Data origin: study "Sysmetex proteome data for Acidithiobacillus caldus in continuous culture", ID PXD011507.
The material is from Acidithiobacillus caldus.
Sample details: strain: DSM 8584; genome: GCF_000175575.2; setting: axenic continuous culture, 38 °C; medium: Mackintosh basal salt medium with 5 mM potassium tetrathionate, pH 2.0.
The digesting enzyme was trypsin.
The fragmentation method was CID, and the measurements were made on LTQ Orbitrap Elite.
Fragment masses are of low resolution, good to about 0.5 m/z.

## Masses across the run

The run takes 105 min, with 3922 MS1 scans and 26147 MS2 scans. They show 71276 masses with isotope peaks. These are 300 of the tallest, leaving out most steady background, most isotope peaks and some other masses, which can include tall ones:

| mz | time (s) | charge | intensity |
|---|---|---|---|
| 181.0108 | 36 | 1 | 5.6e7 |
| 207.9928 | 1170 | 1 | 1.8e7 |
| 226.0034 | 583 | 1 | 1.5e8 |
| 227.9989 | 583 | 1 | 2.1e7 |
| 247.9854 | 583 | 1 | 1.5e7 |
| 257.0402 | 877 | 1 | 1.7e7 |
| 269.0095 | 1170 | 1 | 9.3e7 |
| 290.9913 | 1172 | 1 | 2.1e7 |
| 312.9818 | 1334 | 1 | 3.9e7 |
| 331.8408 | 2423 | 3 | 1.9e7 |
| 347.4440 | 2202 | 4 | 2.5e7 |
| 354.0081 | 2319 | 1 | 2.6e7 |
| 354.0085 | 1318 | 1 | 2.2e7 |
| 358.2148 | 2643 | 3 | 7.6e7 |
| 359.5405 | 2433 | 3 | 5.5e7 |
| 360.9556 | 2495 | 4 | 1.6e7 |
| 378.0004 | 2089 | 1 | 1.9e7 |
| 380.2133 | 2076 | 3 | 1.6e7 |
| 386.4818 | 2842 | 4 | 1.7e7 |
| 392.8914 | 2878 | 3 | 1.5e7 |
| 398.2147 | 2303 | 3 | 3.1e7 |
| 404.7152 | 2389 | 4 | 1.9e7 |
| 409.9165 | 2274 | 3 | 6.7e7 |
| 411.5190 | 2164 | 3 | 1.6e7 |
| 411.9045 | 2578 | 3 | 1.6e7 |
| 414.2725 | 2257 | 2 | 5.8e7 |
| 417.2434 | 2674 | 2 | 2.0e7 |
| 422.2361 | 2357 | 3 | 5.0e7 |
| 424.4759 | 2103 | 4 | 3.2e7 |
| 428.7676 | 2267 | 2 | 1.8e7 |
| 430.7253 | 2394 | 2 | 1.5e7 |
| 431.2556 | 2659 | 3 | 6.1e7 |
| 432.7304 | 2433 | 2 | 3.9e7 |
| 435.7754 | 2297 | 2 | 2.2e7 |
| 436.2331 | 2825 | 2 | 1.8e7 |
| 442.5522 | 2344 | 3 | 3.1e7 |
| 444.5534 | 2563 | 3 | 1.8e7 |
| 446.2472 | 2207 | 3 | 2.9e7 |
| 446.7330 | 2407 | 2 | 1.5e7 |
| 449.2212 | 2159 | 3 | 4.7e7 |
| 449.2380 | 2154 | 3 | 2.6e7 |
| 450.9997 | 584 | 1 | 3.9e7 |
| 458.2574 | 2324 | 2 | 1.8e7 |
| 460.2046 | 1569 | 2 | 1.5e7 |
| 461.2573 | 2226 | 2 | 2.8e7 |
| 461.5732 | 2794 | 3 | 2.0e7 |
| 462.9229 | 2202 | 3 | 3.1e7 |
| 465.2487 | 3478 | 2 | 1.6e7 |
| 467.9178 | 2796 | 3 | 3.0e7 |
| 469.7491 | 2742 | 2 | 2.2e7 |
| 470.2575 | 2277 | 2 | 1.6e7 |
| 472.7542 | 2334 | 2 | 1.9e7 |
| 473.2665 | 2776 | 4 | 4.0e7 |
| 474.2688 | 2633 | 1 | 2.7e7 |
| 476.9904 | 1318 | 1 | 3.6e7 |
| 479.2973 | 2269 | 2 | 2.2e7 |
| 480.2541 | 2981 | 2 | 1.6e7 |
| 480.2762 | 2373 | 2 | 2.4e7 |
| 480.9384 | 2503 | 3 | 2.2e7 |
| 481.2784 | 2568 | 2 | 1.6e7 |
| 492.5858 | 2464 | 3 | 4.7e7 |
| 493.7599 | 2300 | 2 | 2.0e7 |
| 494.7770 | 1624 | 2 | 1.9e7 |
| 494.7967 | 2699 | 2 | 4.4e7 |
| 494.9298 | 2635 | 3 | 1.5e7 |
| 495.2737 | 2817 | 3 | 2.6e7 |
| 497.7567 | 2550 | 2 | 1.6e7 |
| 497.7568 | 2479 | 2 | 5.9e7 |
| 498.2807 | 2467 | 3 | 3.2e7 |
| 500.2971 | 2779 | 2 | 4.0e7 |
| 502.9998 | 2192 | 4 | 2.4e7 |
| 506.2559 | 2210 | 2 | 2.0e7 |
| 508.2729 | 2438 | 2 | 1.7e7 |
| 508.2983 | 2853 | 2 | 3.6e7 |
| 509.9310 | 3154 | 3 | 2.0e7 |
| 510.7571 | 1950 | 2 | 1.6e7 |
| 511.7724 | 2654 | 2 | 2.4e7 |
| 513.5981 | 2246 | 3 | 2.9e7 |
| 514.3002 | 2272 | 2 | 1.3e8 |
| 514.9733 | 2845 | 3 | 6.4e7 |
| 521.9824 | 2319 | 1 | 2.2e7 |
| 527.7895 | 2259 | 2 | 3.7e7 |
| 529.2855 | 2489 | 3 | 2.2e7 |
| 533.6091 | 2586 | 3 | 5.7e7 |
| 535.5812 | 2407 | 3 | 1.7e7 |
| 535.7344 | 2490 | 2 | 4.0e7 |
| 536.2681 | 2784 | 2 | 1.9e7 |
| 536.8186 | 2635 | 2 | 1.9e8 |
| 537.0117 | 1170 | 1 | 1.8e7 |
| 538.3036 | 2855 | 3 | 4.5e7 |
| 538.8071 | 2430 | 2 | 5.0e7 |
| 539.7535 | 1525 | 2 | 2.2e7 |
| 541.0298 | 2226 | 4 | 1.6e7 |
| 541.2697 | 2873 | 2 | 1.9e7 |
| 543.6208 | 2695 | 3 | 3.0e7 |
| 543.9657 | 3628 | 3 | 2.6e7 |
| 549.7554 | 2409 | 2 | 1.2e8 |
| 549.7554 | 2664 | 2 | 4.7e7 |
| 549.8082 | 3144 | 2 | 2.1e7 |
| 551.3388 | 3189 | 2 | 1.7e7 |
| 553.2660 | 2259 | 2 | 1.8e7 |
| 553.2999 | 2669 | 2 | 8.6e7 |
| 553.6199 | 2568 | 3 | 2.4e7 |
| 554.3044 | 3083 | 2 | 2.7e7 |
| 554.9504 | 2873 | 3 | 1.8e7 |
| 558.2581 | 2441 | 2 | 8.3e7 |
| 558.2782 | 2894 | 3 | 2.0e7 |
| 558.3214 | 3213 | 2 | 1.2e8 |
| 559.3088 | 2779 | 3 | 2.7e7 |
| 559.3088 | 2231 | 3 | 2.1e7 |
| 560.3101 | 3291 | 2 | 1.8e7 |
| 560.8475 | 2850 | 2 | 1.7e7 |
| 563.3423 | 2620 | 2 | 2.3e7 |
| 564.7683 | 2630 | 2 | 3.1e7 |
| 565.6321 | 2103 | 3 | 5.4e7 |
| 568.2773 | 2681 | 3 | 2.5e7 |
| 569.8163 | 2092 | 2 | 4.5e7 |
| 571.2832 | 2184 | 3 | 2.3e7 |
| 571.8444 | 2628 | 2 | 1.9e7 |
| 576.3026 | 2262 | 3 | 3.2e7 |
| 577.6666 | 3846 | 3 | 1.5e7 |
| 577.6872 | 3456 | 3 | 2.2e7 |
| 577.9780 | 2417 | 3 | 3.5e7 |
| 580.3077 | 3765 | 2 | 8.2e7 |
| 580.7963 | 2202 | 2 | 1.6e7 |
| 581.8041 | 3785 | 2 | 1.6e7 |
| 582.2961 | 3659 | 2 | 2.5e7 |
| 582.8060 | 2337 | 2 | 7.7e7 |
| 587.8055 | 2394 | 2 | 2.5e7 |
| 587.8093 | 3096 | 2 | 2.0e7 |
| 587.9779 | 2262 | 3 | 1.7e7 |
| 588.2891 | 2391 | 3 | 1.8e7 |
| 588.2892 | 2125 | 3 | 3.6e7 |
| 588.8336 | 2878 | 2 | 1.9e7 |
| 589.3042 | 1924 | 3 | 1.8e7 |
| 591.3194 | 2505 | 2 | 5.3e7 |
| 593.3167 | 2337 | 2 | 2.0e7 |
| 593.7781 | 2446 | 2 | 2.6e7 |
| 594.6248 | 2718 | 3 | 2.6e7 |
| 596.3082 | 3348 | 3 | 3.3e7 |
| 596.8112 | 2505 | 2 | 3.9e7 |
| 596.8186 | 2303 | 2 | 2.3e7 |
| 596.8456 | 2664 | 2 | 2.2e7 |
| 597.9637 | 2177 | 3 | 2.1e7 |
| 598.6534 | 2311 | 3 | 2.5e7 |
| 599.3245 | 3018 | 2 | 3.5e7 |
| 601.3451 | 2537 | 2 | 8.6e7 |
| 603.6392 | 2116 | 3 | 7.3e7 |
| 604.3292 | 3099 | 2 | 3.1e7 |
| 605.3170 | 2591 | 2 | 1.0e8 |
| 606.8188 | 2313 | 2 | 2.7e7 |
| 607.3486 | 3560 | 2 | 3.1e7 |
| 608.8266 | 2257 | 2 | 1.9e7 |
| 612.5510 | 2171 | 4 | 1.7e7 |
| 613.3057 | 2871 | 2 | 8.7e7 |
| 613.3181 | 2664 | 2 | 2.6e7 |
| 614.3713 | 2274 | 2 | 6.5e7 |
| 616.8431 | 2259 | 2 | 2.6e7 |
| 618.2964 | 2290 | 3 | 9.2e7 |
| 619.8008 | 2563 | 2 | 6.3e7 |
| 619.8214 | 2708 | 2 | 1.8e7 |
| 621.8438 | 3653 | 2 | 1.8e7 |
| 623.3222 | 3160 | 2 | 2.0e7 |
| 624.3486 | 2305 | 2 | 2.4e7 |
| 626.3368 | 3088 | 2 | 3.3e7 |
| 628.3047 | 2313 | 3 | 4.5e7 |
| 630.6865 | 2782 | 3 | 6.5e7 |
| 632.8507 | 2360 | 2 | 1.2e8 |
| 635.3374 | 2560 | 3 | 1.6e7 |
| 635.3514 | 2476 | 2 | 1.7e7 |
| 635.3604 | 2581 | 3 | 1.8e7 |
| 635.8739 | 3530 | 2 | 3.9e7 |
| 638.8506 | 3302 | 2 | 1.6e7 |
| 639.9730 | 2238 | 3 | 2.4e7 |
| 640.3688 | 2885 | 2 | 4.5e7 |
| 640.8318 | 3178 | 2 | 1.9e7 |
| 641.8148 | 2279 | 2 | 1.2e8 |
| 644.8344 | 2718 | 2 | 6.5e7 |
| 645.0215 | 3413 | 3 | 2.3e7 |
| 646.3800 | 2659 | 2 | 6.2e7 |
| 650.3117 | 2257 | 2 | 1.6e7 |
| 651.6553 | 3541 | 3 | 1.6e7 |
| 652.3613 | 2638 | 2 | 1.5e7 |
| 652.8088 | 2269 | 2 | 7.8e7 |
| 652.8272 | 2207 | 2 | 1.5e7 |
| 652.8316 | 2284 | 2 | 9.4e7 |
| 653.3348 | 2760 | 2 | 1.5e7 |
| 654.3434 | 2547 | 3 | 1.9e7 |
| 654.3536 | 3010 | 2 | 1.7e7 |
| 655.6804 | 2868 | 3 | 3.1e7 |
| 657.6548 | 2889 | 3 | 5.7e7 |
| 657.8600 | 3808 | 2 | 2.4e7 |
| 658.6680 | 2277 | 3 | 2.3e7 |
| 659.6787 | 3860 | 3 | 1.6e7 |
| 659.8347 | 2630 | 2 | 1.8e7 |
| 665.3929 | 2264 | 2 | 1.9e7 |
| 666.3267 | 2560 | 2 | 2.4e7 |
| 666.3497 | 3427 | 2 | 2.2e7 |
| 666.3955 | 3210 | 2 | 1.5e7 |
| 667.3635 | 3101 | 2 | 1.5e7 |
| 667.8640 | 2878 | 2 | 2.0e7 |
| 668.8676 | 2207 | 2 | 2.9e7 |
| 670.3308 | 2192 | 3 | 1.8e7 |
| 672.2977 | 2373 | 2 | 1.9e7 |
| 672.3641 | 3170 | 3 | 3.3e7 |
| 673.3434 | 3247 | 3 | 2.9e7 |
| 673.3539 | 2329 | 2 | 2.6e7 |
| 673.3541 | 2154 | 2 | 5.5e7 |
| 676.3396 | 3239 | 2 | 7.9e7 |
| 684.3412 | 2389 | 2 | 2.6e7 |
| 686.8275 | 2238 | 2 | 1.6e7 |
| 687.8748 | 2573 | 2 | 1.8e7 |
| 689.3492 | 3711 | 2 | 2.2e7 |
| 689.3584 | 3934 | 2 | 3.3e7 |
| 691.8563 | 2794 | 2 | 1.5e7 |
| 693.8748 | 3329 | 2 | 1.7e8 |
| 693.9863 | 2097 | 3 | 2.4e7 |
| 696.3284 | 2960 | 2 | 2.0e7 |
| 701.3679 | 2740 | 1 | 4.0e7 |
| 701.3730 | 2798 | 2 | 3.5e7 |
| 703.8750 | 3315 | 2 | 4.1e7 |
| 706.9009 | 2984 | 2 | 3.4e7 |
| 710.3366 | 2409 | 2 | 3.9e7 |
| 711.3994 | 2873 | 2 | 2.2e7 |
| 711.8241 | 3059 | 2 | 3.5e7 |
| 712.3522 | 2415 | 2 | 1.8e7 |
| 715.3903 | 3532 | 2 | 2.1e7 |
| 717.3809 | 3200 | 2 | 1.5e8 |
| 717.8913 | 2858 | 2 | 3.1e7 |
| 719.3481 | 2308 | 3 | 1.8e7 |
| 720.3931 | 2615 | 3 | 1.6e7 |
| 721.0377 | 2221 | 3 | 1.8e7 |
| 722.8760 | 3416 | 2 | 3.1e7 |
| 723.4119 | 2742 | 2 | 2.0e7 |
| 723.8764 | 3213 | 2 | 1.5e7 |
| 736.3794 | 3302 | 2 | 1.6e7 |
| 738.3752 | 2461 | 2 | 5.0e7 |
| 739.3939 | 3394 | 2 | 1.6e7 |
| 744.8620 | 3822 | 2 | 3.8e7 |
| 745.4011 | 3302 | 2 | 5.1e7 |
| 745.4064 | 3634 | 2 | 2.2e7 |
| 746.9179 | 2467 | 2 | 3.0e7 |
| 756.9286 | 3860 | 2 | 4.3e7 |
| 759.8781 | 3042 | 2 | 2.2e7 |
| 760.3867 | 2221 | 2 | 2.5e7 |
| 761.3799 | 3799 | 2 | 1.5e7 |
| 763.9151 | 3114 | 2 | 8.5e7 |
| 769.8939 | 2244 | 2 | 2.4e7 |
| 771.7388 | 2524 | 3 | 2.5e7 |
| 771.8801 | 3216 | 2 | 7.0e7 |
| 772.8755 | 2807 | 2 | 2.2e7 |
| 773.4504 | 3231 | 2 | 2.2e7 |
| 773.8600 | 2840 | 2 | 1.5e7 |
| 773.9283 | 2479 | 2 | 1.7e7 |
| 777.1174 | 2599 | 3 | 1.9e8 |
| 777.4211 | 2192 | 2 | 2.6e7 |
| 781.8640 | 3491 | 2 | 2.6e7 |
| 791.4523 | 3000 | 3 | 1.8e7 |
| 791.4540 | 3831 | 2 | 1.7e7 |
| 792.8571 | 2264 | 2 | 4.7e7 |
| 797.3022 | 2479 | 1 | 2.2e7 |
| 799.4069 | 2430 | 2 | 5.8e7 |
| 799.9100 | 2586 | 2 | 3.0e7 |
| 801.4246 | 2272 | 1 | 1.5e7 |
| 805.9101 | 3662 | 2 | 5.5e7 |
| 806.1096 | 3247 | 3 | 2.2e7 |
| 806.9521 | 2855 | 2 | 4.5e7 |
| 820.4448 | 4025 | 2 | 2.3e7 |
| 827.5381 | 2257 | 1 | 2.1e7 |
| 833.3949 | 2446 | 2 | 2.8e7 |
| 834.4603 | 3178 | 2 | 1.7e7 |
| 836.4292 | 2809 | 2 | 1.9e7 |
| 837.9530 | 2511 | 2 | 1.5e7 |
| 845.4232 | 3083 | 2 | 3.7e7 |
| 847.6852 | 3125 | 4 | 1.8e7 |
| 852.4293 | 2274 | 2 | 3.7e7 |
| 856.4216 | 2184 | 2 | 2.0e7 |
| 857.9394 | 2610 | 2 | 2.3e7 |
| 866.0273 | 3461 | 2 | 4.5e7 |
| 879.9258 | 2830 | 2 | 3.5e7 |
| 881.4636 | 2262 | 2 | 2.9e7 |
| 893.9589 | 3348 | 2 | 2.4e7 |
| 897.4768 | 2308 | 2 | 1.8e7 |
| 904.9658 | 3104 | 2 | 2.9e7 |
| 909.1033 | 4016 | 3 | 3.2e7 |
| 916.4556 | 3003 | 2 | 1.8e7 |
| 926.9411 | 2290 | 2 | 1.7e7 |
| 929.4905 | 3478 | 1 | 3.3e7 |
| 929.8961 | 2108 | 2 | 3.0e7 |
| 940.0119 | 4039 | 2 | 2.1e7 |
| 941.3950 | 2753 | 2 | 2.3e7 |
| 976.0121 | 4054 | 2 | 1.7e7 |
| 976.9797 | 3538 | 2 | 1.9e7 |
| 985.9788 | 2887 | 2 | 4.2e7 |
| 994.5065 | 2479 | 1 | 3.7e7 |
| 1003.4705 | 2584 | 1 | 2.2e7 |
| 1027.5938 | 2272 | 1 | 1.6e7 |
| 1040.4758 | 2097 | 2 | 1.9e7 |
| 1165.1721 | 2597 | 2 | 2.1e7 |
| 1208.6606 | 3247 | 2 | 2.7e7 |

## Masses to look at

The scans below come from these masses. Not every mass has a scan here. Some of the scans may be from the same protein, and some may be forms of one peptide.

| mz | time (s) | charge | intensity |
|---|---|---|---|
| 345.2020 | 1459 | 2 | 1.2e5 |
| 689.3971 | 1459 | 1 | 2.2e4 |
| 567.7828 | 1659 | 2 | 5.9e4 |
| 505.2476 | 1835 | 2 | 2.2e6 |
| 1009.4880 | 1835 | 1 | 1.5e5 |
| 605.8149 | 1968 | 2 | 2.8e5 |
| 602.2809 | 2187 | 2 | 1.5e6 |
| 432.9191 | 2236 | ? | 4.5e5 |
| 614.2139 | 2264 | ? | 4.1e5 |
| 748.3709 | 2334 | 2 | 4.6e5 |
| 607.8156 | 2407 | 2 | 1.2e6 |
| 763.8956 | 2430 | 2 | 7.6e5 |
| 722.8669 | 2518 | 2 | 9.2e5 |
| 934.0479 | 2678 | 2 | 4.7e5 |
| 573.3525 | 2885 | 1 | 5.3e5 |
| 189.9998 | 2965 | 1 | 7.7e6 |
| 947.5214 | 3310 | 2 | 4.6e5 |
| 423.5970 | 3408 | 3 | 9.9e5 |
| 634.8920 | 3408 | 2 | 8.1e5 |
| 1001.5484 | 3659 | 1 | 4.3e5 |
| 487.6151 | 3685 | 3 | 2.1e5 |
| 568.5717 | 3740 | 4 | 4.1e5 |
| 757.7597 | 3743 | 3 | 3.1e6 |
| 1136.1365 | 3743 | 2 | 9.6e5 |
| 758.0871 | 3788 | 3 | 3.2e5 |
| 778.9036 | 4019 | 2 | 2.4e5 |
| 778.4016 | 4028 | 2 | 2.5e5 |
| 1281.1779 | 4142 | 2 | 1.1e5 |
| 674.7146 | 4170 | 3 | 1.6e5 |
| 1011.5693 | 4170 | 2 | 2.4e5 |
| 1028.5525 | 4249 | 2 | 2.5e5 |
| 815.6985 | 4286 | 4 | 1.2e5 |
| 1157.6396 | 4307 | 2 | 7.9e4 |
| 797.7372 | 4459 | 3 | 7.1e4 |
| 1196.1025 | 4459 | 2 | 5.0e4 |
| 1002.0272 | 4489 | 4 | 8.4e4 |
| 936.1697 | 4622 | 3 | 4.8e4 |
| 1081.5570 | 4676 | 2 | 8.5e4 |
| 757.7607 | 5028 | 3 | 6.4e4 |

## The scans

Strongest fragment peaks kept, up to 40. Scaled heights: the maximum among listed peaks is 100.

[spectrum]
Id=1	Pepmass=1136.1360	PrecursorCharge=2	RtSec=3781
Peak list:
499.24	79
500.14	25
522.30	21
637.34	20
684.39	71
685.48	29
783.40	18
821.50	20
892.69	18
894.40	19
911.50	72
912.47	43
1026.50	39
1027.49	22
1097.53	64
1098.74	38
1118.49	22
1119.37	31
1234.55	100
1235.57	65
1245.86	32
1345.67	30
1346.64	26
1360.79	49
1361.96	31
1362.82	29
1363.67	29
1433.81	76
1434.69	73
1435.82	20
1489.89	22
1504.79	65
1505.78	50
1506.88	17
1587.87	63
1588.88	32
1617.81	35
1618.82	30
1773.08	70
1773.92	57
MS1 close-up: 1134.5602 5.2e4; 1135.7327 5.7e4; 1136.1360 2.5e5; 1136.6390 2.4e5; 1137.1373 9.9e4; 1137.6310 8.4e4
Peak identities: 499.24 is y4+, 500.14 is y4+ isotope, 637.34 is b6-NH3+, 684.39 is y6+, 685.48 is y6+ isotope, 783.40 is y7+, 821.50 is b8-NH3+, 892.69 is b9-NH3+, 894.40 is y8-NH3+, 911.50 is y8+, 912.47 is y8+ isotope, 1026.50 is y9+, 1027.49 is y9+ isotope, 1097.53 is y10+, 1234.55 is y11+, 1235.57 is y11+ isotope, 1245.86 is b12+, 1360.79 is b13+, 1361.96 is b13+ isotope, 1433.81 is y13+, 1434.69 is y13+ isotope, 1504.79 is y14+, 1505.78 is y14+ isotope, 1587.87 is b15+, 1588.88 is b15+ isotope, 1617.81 is y15+, 1618.82 is y15+ isotope, 1773.08 is b17+, 1773.92 is b17+ isotope
Potential peptides:
- NSILLLLAAQHADQVGQPQVR 99%
Source protein: Flagellar protein FliL (BAE30_15030, A0A1E7YSC2)

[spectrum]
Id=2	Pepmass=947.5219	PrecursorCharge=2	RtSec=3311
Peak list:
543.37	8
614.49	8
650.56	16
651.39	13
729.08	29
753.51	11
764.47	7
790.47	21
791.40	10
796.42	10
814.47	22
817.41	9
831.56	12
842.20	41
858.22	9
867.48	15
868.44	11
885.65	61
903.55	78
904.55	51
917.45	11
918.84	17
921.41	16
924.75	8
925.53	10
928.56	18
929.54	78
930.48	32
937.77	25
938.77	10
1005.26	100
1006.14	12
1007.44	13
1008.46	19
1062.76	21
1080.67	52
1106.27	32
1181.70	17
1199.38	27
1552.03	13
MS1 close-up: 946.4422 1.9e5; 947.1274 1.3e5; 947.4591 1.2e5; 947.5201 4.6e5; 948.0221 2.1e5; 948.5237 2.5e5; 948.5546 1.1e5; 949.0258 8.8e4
Peak identities: 753.51 is y7+, 796.42 is b8-H2O+, 814.47 is b8+, 1080.67 is y10+, 1181.70 is y11+, 1552.03 is b15+
Potential peptides:
- DTVVVAQTPETPSLLPAR 60%
Source protein: Crp/Fnr family transcriptional regulator (BAE27_02940, A0A1E7YPY1), if the peptide is right

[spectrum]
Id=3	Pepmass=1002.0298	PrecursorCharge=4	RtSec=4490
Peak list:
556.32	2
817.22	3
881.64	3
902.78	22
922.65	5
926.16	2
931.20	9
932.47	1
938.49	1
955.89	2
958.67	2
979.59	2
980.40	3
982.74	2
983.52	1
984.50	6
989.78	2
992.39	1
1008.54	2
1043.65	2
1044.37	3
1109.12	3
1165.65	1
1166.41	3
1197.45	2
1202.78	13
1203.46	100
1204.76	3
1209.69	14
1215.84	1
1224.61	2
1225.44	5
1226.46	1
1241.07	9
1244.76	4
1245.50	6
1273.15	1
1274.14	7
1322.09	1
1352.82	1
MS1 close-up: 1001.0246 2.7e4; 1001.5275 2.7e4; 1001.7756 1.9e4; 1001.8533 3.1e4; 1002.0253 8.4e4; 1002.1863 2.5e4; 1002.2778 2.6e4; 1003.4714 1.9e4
Peak identities: no assignments
Potential peptides: unassigned

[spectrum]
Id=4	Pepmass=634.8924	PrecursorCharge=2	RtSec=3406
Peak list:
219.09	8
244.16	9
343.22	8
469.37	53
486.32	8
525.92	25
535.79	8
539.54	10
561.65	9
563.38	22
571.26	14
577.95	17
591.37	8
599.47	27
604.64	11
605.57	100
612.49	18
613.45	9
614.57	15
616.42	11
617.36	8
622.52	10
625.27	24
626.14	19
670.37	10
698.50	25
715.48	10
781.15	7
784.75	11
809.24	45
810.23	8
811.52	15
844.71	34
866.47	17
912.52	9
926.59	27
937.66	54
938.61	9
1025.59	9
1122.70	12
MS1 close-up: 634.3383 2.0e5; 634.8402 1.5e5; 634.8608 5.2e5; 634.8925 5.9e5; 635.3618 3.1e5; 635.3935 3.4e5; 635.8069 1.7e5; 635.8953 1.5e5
Peak identities: 219.09 is b2+, 343.22 is y3+, 469.37 is y8++, 525.92 is y9++, 561.65 is y10++, 612.49 is y5+, 613.45 is y5+ isotope, 926.59 is b8+, 937.66 is y8+, 938.61 is y8+ isotope, 1122.70 is b10+
Potential peptides:
- FALPLDRIPVK 99%
Source protein: Penicillin-binding protein 1A (BAE30_04955, A0A1E7YYH4)

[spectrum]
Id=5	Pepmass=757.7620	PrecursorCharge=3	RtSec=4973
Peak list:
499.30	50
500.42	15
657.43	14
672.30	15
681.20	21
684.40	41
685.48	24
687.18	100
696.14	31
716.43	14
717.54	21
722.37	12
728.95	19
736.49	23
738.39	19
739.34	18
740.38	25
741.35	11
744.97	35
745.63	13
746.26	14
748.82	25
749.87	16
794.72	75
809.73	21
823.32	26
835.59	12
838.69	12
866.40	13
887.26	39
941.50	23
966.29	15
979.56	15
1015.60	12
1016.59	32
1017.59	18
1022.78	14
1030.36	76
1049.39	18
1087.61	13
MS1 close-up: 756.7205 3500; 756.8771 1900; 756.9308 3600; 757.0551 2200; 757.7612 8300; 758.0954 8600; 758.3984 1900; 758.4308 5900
Peak identities: 499.30 is y4+, 500.42 is y4+ isotope, 681.20 is b13++, 684.40 is y6+, 685.48 is y6+ isotope, 717.54 is y13++, 744.97 is b14++, 794.72 is b15++, 809.73 is y15++, 823.32 is b16++, 838.69 is b8+, 866.40 is y16++, 887.26 is b17++, 1049.39 is b20++
Potential peptides:
- NSILLLLAAQHADQVGQPQVR 90%
Source protein: Flagellar protein FliL (BAE30_15030, A0A1E7YSC2)

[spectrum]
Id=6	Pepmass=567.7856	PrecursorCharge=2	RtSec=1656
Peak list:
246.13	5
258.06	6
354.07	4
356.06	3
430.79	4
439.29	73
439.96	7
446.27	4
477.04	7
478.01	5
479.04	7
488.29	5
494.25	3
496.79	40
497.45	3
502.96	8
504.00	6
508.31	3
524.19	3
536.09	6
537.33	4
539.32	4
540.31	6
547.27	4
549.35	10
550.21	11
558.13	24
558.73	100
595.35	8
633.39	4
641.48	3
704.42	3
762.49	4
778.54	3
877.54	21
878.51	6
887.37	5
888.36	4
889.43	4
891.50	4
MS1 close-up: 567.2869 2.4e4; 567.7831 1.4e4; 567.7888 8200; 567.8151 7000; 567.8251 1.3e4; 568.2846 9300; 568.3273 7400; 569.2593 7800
Peak identities: 246.13 is y2+, 258.06 is b3+, 439.29 is y8++, 496.79 is y9++, 508.31 is y4+, 540.31 is b6+, 558.73 is parent-H2O++, 595.35 is y5+, 877.54 is y8+, 878.51 is y8+ isotope, 889.43 is b9+
Potential peptides:
- AADPGQSYVAR 99%
Source protein: Histidine biosynthesis bifunctional protein HisIE (hisI, A0A1E7YSK7)

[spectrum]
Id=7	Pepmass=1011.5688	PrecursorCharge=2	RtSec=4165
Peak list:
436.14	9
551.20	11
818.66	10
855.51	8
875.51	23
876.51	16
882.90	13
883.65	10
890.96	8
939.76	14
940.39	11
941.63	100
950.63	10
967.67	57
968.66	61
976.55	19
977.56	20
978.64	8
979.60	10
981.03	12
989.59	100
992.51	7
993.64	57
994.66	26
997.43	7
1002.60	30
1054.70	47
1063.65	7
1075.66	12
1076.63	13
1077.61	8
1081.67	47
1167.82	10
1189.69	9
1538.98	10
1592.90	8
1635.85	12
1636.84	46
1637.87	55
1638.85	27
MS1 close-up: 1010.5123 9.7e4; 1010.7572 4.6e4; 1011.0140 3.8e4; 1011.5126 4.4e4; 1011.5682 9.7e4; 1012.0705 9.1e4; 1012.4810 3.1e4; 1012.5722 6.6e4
Peak identities: 855.51 is b9+, 890.96 is y17++, 941.63 is y9+, 950.63 is b10-H2O+, 968.66 is b10+, 1002.60 is parent-H2O++, 1054.70 is y10+, 1063.65 is b11-H2O+, 1081.67 is b11+, 1167.82 is y11+, 1538.98 is y15+, 1592.90 is b16+
Potential peptides:
- AVAELGADQILPEATLAAIR 90%
Source protein: Isocitrate dehydrogenase [NADP] (BAE27_13935, A0A1E7YJJ6)

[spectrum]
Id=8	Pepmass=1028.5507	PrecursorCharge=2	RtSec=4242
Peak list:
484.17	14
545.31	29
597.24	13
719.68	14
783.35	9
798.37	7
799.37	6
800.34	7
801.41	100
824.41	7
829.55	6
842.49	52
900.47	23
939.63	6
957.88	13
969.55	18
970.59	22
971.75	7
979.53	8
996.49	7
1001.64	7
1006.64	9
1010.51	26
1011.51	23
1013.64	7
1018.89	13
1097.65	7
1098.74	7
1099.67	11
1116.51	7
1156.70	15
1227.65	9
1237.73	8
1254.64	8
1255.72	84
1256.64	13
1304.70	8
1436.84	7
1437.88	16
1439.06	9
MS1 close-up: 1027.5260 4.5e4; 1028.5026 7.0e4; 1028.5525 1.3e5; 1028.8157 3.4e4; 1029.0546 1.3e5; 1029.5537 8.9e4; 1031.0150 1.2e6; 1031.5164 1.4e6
Peak identities: 783.35 is y6-H2O+, 801.41 is y6+, 829.55 is b8+, 900.47 is y7+, 939.63 is b9-H2O+, 1010.51 is y8-H2O+ or b10-H2O+, 1099.67 is y9+, 1156.70 is b11+, 1227.65 is y10+, 1237.73 is b12-H2O+, 1255.72 is b12+, 1256.64 is b12+ isotope
Potential peptides:
- VITALSMLQAQVPQWQDK 60%
Source protein: Glutathione S-transferase (BAE27_13120, A0A1E7YJX6), if the peptide is right

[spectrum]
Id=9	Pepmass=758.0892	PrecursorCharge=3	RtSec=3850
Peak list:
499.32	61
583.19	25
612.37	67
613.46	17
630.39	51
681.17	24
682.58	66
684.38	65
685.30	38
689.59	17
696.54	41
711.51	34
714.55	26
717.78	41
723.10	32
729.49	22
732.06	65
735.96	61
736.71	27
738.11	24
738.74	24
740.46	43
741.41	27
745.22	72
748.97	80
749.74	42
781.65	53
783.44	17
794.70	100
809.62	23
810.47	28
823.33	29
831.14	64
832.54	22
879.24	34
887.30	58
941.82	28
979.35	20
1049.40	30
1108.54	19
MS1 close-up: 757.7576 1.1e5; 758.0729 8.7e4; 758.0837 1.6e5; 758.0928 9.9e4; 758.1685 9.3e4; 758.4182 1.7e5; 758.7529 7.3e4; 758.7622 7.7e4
Peak identities: 499.32 is y4+, 682.58 is y12++, 684.38 is y6+, 717.78 is y13++, 745.22 is b14++, 783.44 is y7+, 823.33 is b16++, 887.30 is b17++, 979.35 is y18++, 1049.40 is b20++
Potential peptides:
- NSILLLLAAQ(+0.98)HADQVGQPQVR 40%
- NSILLLLAAQHADQ(+0.98)VGQPQVR 35%
- N(+0.98)SILLLLAAQHADQVGQPQVR 15%
Source protein: Flagellar protein FliL (BAE30_15030, A0A1E7YSC2)

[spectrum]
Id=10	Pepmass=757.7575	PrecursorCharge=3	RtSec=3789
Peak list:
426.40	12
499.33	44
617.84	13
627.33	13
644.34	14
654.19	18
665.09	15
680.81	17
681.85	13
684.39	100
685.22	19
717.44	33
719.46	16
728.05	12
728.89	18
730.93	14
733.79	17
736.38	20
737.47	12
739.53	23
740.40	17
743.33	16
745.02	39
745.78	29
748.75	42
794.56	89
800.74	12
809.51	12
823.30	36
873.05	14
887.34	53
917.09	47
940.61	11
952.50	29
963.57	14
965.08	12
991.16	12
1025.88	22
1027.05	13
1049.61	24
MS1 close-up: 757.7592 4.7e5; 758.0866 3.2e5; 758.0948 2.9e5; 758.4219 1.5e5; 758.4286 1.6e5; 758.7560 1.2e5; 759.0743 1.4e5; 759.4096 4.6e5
Same precursor as scan 5, but 20 min earlier. Recurring here: scan 5's b14++, b15++, b16++, b17++, y4+, y6+, y13++ and y15++.
Peak identities: 499.33 is y4+, 617.84 is y11++, 627.33 is y5+, 680.81 is b13++, 684.39 is y6+, 685.22 is y6+ isotope, 717.44 is y13++, 739.53 is a7+, 745.02 is b14++, 794.56 is b15++, 809.51 is y15++, 823.30 is b16++, 887.34 is b17++
Potential peptides:
- NSILLLLAAQHADQVGQPQVR 90%
Source protein: Flagellar protein FliL (BAE30_15030, A0A1E7YSC2)

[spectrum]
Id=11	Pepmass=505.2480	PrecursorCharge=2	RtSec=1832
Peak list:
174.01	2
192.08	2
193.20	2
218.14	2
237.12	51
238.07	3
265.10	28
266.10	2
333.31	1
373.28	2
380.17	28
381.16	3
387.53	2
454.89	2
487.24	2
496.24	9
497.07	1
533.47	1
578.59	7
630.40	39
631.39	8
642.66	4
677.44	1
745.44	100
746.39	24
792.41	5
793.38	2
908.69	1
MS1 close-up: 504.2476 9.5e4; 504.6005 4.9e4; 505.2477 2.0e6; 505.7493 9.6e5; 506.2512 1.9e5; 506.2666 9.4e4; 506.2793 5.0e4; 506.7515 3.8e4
Peak identities: 218.14 is y2+, 237.12 is a2+, 265.10 is b2+, 333.31 is y3+, 373.28 is y7++, 380.17 is b3+, 381.16 is b3+ isotope, 496.24 is parent-H2O++, 630.40 is y6+, 631.39 is y6+ isotope, 677.44 is b6+, 745.44 is y7+, 746.39 is y7+ isotope, 792.41 is b7+, 793.38 is b7+ isotope
Potential peptides:
- TYDPSIDAK 99%
Source protein: Flagellar protein FliL (BAE30_15030, A0A1E7YSC2)

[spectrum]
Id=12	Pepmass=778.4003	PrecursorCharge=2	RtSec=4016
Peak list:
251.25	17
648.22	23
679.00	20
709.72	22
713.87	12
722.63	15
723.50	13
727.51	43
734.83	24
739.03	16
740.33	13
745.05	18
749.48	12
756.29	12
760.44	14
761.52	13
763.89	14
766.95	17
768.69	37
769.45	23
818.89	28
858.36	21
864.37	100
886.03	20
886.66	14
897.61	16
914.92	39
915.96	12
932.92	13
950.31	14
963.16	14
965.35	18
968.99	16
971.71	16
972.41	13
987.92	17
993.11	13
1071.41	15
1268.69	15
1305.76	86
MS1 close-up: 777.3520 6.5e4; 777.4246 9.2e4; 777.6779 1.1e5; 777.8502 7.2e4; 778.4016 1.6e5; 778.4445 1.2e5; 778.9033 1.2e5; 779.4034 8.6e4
Peak identities: no assignments
Potential peptides: not identified

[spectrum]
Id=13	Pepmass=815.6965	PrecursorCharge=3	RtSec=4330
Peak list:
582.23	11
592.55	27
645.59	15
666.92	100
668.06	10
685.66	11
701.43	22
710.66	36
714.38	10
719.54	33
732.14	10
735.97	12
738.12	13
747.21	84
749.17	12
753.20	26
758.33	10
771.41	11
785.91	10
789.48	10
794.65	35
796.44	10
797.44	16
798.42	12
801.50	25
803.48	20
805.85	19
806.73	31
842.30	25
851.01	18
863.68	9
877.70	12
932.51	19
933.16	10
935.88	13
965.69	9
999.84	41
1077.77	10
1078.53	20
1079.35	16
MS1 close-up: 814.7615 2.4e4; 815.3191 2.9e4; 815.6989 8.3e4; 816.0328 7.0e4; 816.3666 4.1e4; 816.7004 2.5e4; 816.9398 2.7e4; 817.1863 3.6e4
Peak identities: no assignments
Potential peptides: unknown

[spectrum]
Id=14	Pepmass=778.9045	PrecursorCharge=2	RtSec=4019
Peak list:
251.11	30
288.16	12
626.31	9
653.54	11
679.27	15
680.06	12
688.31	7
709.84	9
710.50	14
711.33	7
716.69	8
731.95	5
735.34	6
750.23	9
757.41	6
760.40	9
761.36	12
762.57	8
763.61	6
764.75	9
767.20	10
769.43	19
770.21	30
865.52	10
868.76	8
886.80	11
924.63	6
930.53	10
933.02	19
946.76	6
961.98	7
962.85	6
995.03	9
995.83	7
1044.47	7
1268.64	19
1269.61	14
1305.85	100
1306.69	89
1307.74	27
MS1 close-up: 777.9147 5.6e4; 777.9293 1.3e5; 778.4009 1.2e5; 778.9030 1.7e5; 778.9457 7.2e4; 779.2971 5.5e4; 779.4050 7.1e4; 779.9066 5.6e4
Peak identities: 251.11 is b2+, 288.16 is y2+, 626.31 is b5+, 653.54 is y10++, 688.31 is y5+, 709.84 is y11++, 769.43 is parent-H2O++, 770.21 is parent-NH3++, 930.53 is y7+, 1268.64 is b10+, 1269.61 is b10+ isotope, 1305.85 is y10+, 1306.69 is y10+ isotope
Potential peptides:
- HLPYDLEWVDLR at M+1 80%
Source protein: Glutathione S-transferase (BAE27_13120, A0A1E7YJX6), if the peptide is right

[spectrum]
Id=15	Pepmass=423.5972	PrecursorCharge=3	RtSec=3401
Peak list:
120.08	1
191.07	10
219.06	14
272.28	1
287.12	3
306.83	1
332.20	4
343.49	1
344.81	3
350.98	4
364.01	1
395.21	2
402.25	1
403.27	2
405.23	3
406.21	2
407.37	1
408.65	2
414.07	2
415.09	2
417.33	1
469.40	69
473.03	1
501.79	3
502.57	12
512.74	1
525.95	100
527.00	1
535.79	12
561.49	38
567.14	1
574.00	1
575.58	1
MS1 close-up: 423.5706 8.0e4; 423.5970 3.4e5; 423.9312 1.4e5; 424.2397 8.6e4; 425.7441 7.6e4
Same neutral mass as scan 4, in a different charge state and at about the same time. Shared peaks include scan 4's b2+, y8++, y9++ and y10++.
Peak identities: 191.07 is a2+, 219.06 is b2+, 332.20 is b3+, 350.98 is y9+++, 469.40 is y8++, 525.95 is y9++, 561.49 is y10++
Potential peptides:
- FALPLDRIPVK 99%
Source protein: Penicillin-binding protein 1A (BAE30_04955, A0A1E7YYH4)

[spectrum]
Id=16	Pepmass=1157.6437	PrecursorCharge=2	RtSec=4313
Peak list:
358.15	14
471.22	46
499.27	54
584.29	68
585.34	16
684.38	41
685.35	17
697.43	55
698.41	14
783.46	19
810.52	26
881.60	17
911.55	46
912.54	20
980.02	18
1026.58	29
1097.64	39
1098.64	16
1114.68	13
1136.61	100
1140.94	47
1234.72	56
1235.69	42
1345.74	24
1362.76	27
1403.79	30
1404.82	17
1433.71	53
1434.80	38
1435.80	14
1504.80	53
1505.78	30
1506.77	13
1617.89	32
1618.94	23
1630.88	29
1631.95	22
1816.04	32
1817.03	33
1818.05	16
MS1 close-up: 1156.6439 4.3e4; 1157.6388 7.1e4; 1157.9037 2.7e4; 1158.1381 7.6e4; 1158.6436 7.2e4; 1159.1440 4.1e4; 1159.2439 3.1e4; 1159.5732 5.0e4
Compared with scan 5, this peptide measures about 43.01 Da heavier. Shared peaks include that scan's y4+ and y6+. Shifted by that mass: that scan's b8+ to 881.60.
Peak identities: 358.15 is b3+, 471.22 is b4+, 499.27 is y4+, 584.29 is b5+, 585.34 is b5+ isotope, 684.38 is y6+, 685.35 is y6+ isotope, 697.43 is b6+, 698.41 is b6+ isotope, 783.46 is y7+, 810.52 is b7+, 881.60 is b8+, 911.55 is y8+, 912.54 is y8+ isotope, 1026.58 is y9+, 1097.64 is y10+, 1098.64 is y10+ isotope, 1234.72 is y11+, 1235.69 is y11+ isotope, 1345.74 is y12-NH3+, 1362.76 is y12+, 1403.79 is b13+, 1404.82 is b13+ isotope, 1433.71 is y13+, 1434.80 is y13+ isotope, 1504.80 is y14+, 1505.78 is y14+ isotope, 1617.89 is y15+, 1618.94 is y15+ isotope, 1630.88 is b15+, 1631.95 is b15+ isotope, 1816.04 is b17+, 1817.03 is b17+ isotope
Potential peptides:
- (+43.01)-NSILLLLAAQHADQVGQPQVR 85%
Source protein: Flagellar protein FliL (BAE30_15030, A0A1E7YSC2)

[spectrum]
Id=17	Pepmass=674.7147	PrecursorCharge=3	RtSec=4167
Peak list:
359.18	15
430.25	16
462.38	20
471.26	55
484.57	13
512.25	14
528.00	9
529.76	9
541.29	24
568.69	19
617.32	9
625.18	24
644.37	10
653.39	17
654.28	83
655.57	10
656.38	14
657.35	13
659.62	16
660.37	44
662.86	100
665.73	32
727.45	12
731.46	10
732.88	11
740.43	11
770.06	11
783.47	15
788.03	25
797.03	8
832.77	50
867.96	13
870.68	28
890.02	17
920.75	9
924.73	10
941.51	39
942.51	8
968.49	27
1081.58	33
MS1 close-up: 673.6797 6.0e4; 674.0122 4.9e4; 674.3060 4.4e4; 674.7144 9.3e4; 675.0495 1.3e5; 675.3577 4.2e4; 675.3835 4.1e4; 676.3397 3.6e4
The same neutral mass as scan 7, at another charge and at about the same time. Shared peaks include that scan's b10+, b11+ and y9+.
Peak identities: 359.18 is y3+, 430.25 is y4+, 471.26 is y9++, 528.00 is y10++, 541.29 is b6+, 644.37 is y6+, 654.28 is b13++, 727.45 is b8+, 731.46 is b15-H2O++, 740.43 is b15++, 770.06 is y15++, 788.03 is b16-H2O++, 797.03 is b16++, 832.77 is b17++, 867.96 is b18++, 924.73 is b19++, 941.51 is y9+, 942.51 is y9+ isotope, 968.49 is b10+, 1081.58 is b11+
Potential peptides:
- AVAELGADQILPEATLAAIR 90%
Source protein: Isocitrate dehydrogenase [NADP] (BAE27_13935, A0A1E7YJJ6)

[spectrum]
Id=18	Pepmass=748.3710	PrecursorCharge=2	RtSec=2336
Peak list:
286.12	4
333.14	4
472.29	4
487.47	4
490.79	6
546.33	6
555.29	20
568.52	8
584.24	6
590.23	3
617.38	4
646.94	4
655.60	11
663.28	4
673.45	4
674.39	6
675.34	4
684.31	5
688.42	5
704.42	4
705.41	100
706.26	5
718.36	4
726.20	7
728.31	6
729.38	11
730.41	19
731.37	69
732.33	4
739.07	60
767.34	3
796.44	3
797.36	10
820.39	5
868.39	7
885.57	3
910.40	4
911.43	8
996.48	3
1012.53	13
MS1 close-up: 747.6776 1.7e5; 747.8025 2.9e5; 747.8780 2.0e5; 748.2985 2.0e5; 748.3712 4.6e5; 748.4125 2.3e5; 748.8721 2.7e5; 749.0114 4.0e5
Peak identities: 490.79 is y8++, 555.29 is b6-H2O+ or y9++, 729.38 is b7+, 739.07 is parent-H2O++, 767.34 is y6+, 868.39 is b9-NH3+, 885.57 is b9+
Potential peptides:
- ASLDEGRGVYWSR 70%
Source protein: Histidine biosynthesis bifunctional protein HisIE (hisI, A0A1E7YSK7), if the peptide is right

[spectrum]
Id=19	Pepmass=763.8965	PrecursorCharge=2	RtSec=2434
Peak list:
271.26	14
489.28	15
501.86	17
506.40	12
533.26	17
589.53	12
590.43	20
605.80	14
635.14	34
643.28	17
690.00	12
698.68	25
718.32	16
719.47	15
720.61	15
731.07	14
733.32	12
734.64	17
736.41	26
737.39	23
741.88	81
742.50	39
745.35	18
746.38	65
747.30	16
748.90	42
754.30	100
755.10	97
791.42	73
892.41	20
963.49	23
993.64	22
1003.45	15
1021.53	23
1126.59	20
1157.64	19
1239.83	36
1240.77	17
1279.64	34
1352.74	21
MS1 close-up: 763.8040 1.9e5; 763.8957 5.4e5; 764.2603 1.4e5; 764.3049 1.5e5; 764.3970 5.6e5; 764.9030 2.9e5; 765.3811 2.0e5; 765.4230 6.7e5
Peak identities: 271.26 is b2-NH3+, 489.28 is y4-NH3+, 506.40 is y4+, 698.68 is y12++, 718.32 is b6-H2O+, 736.41 is b6+, 791.42 is y7+, 892.41 is y8+, 963.49 is y9+, 1003.45 is b9-H2O+, 1021.53 is b9+, 1126.59 is y10+, 1239.83 is y11+, 1240.77 is y11+ isotope, 1352.74 is b12+
Potential peptides:
- MRLYATPTSPYAR 99%
Source protein: Glutathione S-transferase (BAE27_13120, A0A1E7YJX6)

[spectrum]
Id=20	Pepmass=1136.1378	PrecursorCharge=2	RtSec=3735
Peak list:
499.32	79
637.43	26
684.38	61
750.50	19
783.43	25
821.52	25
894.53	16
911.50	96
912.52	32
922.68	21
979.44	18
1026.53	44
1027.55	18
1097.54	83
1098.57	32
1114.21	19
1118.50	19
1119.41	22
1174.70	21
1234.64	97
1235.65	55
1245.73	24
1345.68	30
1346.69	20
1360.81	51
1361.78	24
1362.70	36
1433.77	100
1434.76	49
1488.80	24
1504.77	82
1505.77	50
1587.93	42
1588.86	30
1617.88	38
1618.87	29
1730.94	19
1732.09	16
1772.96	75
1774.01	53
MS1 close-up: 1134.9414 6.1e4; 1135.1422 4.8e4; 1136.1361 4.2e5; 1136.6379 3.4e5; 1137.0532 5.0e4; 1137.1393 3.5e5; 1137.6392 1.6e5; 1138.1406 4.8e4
Same precursor as scan 1. The peaks in common include that scan's y7+, y8+, y9+, y10+, y11+, y13+, y14+ and y15+.
Peak identities: 499.32 is y4+, 637.43 is b6-NH3+, 684.38 is y6+, 750.50 is b7-NH3+, 783.43 is y7+, 821.52 is b8-NH3+, 894.53 is y8-NH3+, 911.50 is y8+, 912.52 is y8+ isotope, 922.68 is y17++, 979.44 is y18++, 1026.53 is y9+, 1027.55 is y9+ isotope, 1097.54 is y10+, 1098.57 is y10+ isotope, 1174.70 is b11+, 1234.64 is y11+, 1235.65 is y11+ isotope, 1245.73 is b12+, 1345.68 is y12-NH3+, 1346.69 is y12-NH3+ isotope, 1360.81 is b13+, 1361.78 is b13+ isotope, 1362.70 is y12+, 1433.77 is y13+, 1434.76 is y13+ isotope, 1488.80 is b14+, 1504.77 is y14+, 1505.77 is y14+ isotope, 1587.93 is b15+, 1588.86 is b15+ isotope, 1617.88 is y15+, 1618.87 is y15+ isotope, 1730.94 is y16+, 1732.09 is y16+ isotope, 1772.96 is b17+, 1774.01 is b17+ isotope
Potential peptides:
- NSILLLLAAQHADQVGQPQVR 99%
Source protein: Flagellar protein FliL (BAE30_15030, A0A1E7YSC2)

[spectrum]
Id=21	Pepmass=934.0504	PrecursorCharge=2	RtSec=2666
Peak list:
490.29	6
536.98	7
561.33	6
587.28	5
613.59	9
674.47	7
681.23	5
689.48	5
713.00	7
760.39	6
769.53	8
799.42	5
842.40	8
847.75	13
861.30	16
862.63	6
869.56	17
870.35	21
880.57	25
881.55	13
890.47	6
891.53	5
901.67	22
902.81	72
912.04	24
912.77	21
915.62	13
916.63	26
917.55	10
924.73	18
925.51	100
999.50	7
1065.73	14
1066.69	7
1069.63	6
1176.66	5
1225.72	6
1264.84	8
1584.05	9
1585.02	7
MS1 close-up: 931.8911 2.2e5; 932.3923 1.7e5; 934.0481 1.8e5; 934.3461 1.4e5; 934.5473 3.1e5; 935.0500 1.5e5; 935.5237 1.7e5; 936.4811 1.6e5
Peak identities: 490.29 is b5+, 674.47 is b7+, 689.48 is y13++, 861.30 is b17++, 862.63 is y8-H2O+, 880.57 is y8+, 881.55 is y8+ isotope, 925.51 is parent-H2O++, 1065.73 is y10+, 1176.66 is y11-NH3+, 1264.84 is y12+, 1584.05 is b16+, 1585.02 is b16+ isotope
Potential peptides:
- AIAYALAQGKPSVTLVHK 90%
Source protein: Isocitrate dehydrogenase [NADP] (BAE27_13935, A0A1E7YJJ6)

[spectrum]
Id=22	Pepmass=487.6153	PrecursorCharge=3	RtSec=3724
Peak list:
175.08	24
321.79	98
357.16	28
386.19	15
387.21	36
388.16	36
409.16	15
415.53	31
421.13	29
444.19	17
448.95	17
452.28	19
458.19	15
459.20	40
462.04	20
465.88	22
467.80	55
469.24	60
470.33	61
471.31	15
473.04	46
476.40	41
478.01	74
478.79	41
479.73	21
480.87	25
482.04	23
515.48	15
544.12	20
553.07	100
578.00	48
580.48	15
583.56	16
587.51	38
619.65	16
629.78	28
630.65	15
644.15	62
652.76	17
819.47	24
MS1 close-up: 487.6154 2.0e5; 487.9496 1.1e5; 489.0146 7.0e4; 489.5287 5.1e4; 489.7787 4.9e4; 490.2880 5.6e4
Peak identities: 175.08 is y1+, 357.16 is b4+, 387.21 is y6++, 469.24 is y7++, 553.07 is y9++, 644.15 is b12++, 652.76 is y11++
Potential peptides:
- VGISPAYLSRIER 50%
Source protein: Transcriptional regulator (BAE27_05375, A0A1E7YNL5), if the peptide is right

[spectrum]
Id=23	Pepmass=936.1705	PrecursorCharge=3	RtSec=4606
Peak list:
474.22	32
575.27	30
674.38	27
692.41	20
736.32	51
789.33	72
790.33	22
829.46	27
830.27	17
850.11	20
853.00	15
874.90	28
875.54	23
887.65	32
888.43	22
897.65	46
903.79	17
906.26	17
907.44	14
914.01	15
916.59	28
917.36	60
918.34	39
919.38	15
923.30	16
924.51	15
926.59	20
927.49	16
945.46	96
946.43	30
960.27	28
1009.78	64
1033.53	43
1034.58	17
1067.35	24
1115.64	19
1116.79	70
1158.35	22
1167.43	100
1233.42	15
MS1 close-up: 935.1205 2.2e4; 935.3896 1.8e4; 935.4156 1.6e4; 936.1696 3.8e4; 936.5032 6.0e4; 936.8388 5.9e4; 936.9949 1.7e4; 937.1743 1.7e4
Peak identities: 474.22 is y4+, 575.27 is y5+, 674.38 is y6+, 692.41 is b6-H2O+, 789.33 is y7+, 790.33 is y7+ isotope, 874.90 is b16++, 887.65 is y17++, 888.43 is y8+, 945.46 is y9+, 946.43 is y9+ isotope, 960.27 is b18++, 1009.78 is b19++, 1033.53 is b9+, 1034.58 is b9+ isotope, 1067.35 is b20++, 1115.64 is y11+, 1116.79 is b21++, 1167.43 is b22++, 1233.42 is y23++
Potential peptides:
- LEVPDRPIIPFIEGDGIGVDVTPAMR 90%
Source protein: Isocitrate dehydrogenase [NADP] (BAE27_13935, A0A1E7YJJ6)

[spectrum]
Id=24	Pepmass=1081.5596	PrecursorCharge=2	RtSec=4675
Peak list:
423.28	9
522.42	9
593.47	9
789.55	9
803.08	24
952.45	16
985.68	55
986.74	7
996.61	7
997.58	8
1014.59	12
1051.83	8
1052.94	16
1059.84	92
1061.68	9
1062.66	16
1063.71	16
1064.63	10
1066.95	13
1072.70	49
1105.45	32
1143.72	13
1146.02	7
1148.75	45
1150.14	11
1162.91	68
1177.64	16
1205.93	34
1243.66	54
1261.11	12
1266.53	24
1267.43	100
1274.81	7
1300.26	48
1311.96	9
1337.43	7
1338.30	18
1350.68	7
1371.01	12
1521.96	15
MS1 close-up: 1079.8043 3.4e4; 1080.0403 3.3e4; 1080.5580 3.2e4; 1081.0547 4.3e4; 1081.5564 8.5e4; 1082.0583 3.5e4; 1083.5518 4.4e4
Peak identities: 789.55 is y7+, 985.68 is y9+, 986.74 is y9+ isotope, 996.61 is b8-H2O+, 997.58 is b8-NH3+, 1014.59 is b8+, 1072.70 is parent-H2O++, 1148.75 is y10+, 1177.64 is b9+, 1274.81 is b10+, 1311.96 is y11+, 1521.96 is y13+
Potential peptides:
- FYSENPLYYPVSFPGILR 90%
Source protein: Penicillin-binding protein 1A (BAE30_04955, A0A1E7YYH4)

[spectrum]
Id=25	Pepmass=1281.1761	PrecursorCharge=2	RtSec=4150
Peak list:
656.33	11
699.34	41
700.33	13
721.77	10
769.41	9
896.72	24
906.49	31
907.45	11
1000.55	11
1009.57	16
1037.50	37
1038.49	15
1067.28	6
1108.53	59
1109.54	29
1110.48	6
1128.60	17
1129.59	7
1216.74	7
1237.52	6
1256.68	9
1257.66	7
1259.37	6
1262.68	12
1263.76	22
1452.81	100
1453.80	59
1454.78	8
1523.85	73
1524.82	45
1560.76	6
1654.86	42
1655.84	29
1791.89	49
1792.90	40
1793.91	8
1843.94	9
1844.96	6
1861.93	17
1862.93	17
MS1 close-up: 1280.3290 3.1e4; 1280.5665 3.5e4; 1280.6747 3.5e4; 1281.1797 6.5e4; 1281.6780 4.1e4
Peak identities: 656.33 is b6+, 699.34 is y6+, 700.33 is y6+ isotope, 769.41 is b7+, 896.72 is y17++, 906.49 is b8+, 907.45 is b8+ isotope, 1000.55 is y9+, 1009.57 is a9+ or y19++, 1037.50 is b9+, 1038.49 is b9+ isotope, 1067.28 is y20++, 1108.53 is b10+, 1109.54 is b10+ isotope, 1128.60 is y11+, 1129.59 is y11+ isotope, 1256.68 is y12+, 1257.66 is y12+ isotope, 1452.81 is y14+, 1453.80 is y14+ isotope, 1523.85 is y15+, 1524.82 is y15+ isotope, 1560.76 is b15+, 1654.86 is y16+, 1655.84 is y16+ isotope, 1791.89 is y17+, 1792.90 is y17+ isotope, 1843.94 is b18-H2O+, 1861.93 is b18+, 1862.93 is b18+ isotope
Potential peptides:
- AAWVDLIHMAPVQGASTIPEQVAR at M+1 90%
Source protein: Penicillin-binding protein 1A (BAE30_04955, A0A1E7YYH4)

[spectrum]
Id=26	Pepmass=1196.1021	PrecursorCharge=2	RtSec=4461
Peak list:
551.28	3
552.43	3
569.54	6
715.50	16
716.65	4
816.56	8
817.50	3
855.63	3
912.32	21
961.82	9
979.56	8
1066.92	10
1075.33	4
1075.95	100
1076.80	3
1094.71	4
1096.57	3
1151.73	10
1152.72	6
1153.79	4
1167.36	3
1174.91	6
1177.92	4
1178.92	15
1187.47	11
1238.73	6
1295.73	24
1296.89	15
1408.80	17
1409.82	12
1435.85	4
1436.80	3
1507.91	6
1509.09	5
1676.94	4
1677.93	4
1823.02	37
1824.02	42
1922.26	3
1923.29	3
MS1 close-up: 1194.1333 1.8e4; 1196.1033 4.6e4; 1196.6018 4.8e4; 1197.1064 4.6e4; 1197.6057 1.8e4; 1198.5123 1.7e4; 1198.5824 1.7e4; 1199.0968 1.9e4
Peak identities: 551.28 is b5-H2O+, 552.43 is b5-NH3+, 569.54 is b5+, 715.50 is y6+, 716.65 is y6+ isotope, 816.56 is y7+, 817.50 is y7+ isotope, 912.32 is y17++, 961.82 is y18++, 979.56 is y8+, 1066.92 is y20-H2O++, 1075.95 is y20++, 1094.71 is y9+, 1096.57 is b10+, 1151.73 is y10+, 1152.72 is y10+ isotope, 1187.47 is parent-H2O++, 1238.73 is y11+, 1295.73 is y12+, 1296.89 is y12+ isotope, 1408.80 is y13+, 1409.82 is y13+ isotope, 1507.91 is y14+, 1509.09 is y14+ isotope, 1676.94 is b16+, 1677.93 is b16+ isotope, 1823.02 is y17+, 1824.02 is y17+ isotope
Potential peptides:
- QIPMVPSMVLGSGDYTPLQMAR 99%
Source protein: Penicillin-binding protein 1A (BAE30_04955, A0A1E7YYH4)

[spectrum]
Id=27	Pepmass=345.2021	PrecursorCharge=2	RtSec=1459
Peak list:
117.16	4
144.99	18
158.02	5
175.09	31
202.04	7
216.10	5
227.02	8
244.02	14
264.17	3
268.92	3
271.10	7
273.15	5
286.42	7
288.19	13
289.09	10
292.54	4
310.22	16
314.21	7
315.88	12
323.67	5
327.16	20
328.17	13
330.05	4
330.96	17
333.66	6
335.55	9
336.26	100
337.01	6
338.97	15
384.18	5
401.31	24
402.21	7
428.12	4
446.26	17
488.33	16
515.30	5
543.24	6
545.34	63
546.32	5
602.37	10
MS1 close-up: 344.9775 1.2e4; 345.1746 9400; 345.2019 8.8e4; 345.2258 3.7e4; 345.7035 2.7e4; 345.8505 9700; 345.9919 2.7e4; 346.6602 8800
Peak identities: 117.16 is a2+, 144.99 is b2+, 158.02 is y1-NH3+, 175.09 is y1+, 202.04 is b3+, 273.15 is y5++, 288.19 is y2+, 336.26 is parent-H2O++, 401.31 is y3+, 402.21 is b5+, 488.33 is y4+, 515.30 is b6+, 545.34 is y5+, 546.32 is y5+ isotope, 602.37 is y6+
Potential peptides:
- SGGSLIR 99%
Source protein: Isocitrate dehydrogenase [NADP] (BAE27_13935, A0A1E7YJJ6)

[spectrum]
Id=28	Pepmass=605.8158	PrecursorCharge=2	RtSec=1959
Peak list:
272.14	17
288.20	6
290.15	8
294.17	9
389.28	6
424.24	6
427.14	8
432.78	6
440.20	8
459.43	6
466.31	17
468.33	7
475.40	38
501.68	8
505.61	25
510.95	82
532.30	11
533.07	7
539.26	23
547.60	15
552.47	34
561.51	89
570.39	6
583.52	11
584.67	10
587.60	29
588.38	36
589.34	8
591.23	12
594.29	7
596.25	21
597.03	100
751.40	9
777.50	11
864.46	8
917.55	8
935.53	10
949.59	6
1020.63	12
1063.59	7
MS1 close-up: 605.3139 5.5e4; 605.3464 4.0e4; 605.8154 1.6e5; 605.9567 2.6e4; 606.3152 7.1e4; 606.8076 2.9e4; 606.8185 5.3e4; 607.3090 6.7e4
Peak identities: 294.17 is b2+, 389.28 is b7++, 475.40 is b9++, 510.95 is b10++, 561.51 is b11++, 591.23 is b5+, 597.03 is parent-H2O++, 777.50 is b7+, 917.55 is y10+, 949.59 is b9+, 1020.63 is b10+
Potential peptides:
- HRPSIADTAATA 85%
Source protein: Glutathione S-transferase (BAE27_13120, A0A1E7YJX6)

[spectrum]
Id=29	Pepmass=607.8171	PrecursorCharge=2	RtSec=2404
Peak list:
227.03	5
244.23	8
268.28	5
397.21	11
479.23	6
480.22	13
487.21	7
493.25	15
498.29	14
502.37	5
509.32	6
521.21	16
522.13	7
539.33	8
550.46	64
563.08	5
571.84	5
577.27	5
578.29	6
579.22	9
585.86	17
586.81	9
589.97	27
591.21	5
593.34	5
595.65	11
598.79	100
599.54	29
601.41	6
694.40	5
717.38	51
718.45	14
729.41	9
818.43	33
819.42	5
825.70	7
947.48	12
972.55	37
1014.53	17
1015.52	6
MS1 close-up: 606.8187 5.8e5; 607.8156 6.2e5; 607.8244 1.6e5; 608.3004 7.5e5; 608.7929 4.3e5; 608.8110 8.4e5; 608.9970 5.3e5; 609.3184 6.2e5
Peak identities: 268.28 is b3+, 397.21 is b4+, 480.22 is b5-H2O+, 498.29 is b5+, 521.21 is y5+, 522.13 is y5+ isotope, 577.27 is b6-H2O+, 578.29 is b6-NH3+, 579.22 is y11++, 598.79 is parent-H2O++, 694.40 is b7+, 717.38 is y7+, 718.45 is y7+ isotope, 818.43 is y8+, 819.42 is y8+ isotope, 947.48 is y9+
Potential peptides:
- GPLETPVGTGMR 99%
Source protein: Isocitrate dehydrogenase [NADP] (BAE27_13935, A0A1E7YJJ6)

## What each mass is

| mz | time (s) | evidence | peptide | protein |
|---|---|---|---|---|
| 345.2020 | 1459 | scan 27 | SGGSLIR | Isocitrate dehydrogenase [NADP] (A0A1E7YJJ6) |
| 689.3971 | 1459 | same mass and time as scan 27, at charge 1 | SGGSLIR | Isocitrate dehydrogenase [NADP] (A0A1E7YJJ6) |
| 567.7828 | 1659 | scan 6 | AADPGQSYVAR | hisI |
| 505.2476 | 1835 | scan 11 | TYDPSIDAK | Flagellar protein FliL (A0A1E7YSC2) |
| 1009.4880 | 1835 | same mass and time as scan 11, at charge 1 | TYDPSIDAK | Flagellar protein FliL (A0A1E7YSC2) |
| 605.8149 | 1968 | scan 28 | HRPSIADTAATA | Glutathione S-transferase (A0A1E7YJX6) |
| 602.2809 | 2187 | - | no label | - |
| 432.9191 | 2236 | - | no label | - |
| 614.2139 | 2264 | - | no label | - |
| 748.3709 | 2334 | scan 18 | ASLDEGRGVYWSR (uncertain) | hisI, if the peptide is right |
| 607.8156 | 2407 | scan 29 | GPLETPVGTGMR | Isocitrate dehydrogenase [NADP] (A0A1E7YJJ6) |
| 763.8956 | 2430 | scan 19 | MRLYATPTSPYAR | Glutathione S-transferase (A0A1E7YJX6) |
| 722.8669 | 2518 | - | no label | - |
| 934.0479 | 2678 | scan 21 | AIAYALAQGKPSVTLVHK | Isocitrate dehydrogenase [NADP] (A0A1E7YJJ6) |
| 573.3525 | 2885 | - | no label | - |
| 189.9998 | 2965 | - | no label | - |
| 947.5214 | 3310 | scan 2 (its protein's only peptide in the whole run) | DTVVVAQTPETPSLLPAR (uncertain) | Crp/Fnr family transcriptional regulator (A0A1E7YPY1), if the peptide is right (rests on one peptide) |
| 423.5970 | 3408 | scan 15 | FALPLDRIPVK | Penicillin-binding protein 1A (A0A1E7YYH4) |
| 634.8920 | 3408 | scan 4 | FALPLDRIPVK | Penicillin-binding protein 1A (A0A1E7YYH4) |
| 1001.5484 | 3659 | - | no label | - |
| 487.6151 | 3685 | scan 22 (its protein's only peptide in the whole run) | VGISPAYLSRIER (uncertain) | Transcriptional regulator (A0A1E7YNL5), if the peptide is right (rests on one peptide) |
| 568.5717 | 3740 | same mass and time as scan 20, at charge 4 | NSILLLLAAQHADQVGQPQVR | Flagellar protein FliL (A0A1E7YSC2) |
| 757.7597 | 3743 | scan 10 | NSILLLLAAQHADQVGQPQVR | Flagellar protein FliL (A0A1E7YSC2) |
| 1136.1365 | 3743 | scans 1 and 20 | NSILLLLAAQHADQVGQPQVR | Flagellar protein FliL (A0A1E7YSC2) |
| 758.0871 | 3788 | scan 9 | NSILLLLAAQ(+0.98)HADQVGQPQVR (site uncertain) | Flagellar protein FliL (A0A1E7YSC2) |
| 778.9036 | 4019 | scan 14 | HLPYDLEWVDLR at M+1 (uncertain) | Glutathione S-transferase (A0A1E7YJX6), if the peptide is right |
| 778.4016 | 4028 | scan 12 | no label | - |
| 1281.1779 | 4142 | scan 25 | AAWVDLIHMAPVQGASTIPEQVAR at M+1 | Penicillin-binding protein 1A (A0A1E7YYH4) |
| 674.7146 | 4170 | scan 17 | AVAELGADQILPEATLAAIR | Isocitrate dehydrogenase [NADP] (A0A1E7YJJ6) |
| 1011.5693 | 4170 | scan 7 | AVAELGADQILPEATLAAIR | Isocitrate dehydrogenase [NADP] (A0A1E7YJJ6) |
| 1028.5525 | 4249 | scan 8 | VITALSMLQAQVPQWQDK (uncertain) | Glutathione S-transferase (A0A1E7YJX6), if the peptide is right |
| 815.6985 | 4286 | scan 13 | no label | - |
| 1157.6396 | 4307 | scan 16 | (+43.01)-NSILLLLAAQHADQVGQPQVR | Flagellar protein FliL (A0A1E7YSC2) |
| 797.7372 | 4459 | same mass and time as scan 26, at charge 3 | QIPMVPSMVLGSGDYTPLQMAR | Penicillin-binding protein 1A (A0A1E7YYH4) |
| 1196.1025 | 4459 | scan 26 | QIPMVPSMVLGSGDYTPLQMAR | Penicillin-binding protein 1A (A0A1E7YYH4) |
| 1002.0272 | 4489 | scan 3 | no label | - |
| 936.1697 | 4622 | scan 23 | LEVPDRPIIPFIEGDGIGVDVTPAMR | Isocitrate dehydrogenase [NADP] (A0A1E7YJJ6) |
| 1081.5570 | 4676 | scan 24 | FYSENPLYYPVSFPGILR | Penicillin-binding protein 1A (A0A1E7YYH4) |
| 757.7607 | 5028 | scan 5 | NSILLLLAAQHADQVGQPQVR | Flagellar protein FliL (A0A1E7YSC2) |

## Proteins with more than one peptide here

- Scans 1, 5, 9, 10, 11, 16 and 20: 2 peptides of Flagellar protein FliL (BAE30_15030, A0A1E7YSC2). These scans cover residues 84-92 and 102-122 of its 166 residues.
- Scans 4, 15, 24, 25 and 26: 4 peptides of Penicillin-binding protein 1A (BAE30_04955, A0A1E7YYH4). These scans cover residues 82-92, 105-146 and 606-627 of its 828 residues.
- Scans 7, 17, 21, 23, 27 and 29: 5 peptides of Isocitrate dehydrogenase [NADP] (BAE27_13935, A0A1E7YJJ6). These scans cover residues 2-8, 14-39, 67-86, 94-105 and 206-223 of its 424 residues.
- Scans 19 and 28: 2 peptides of Glutathione S-transferase (BAE27_13120, A0A1E7YJX6). These scans cover residues 1-13 and 190-201 of its 201 residues. Scans 8 and 14 may belong here too.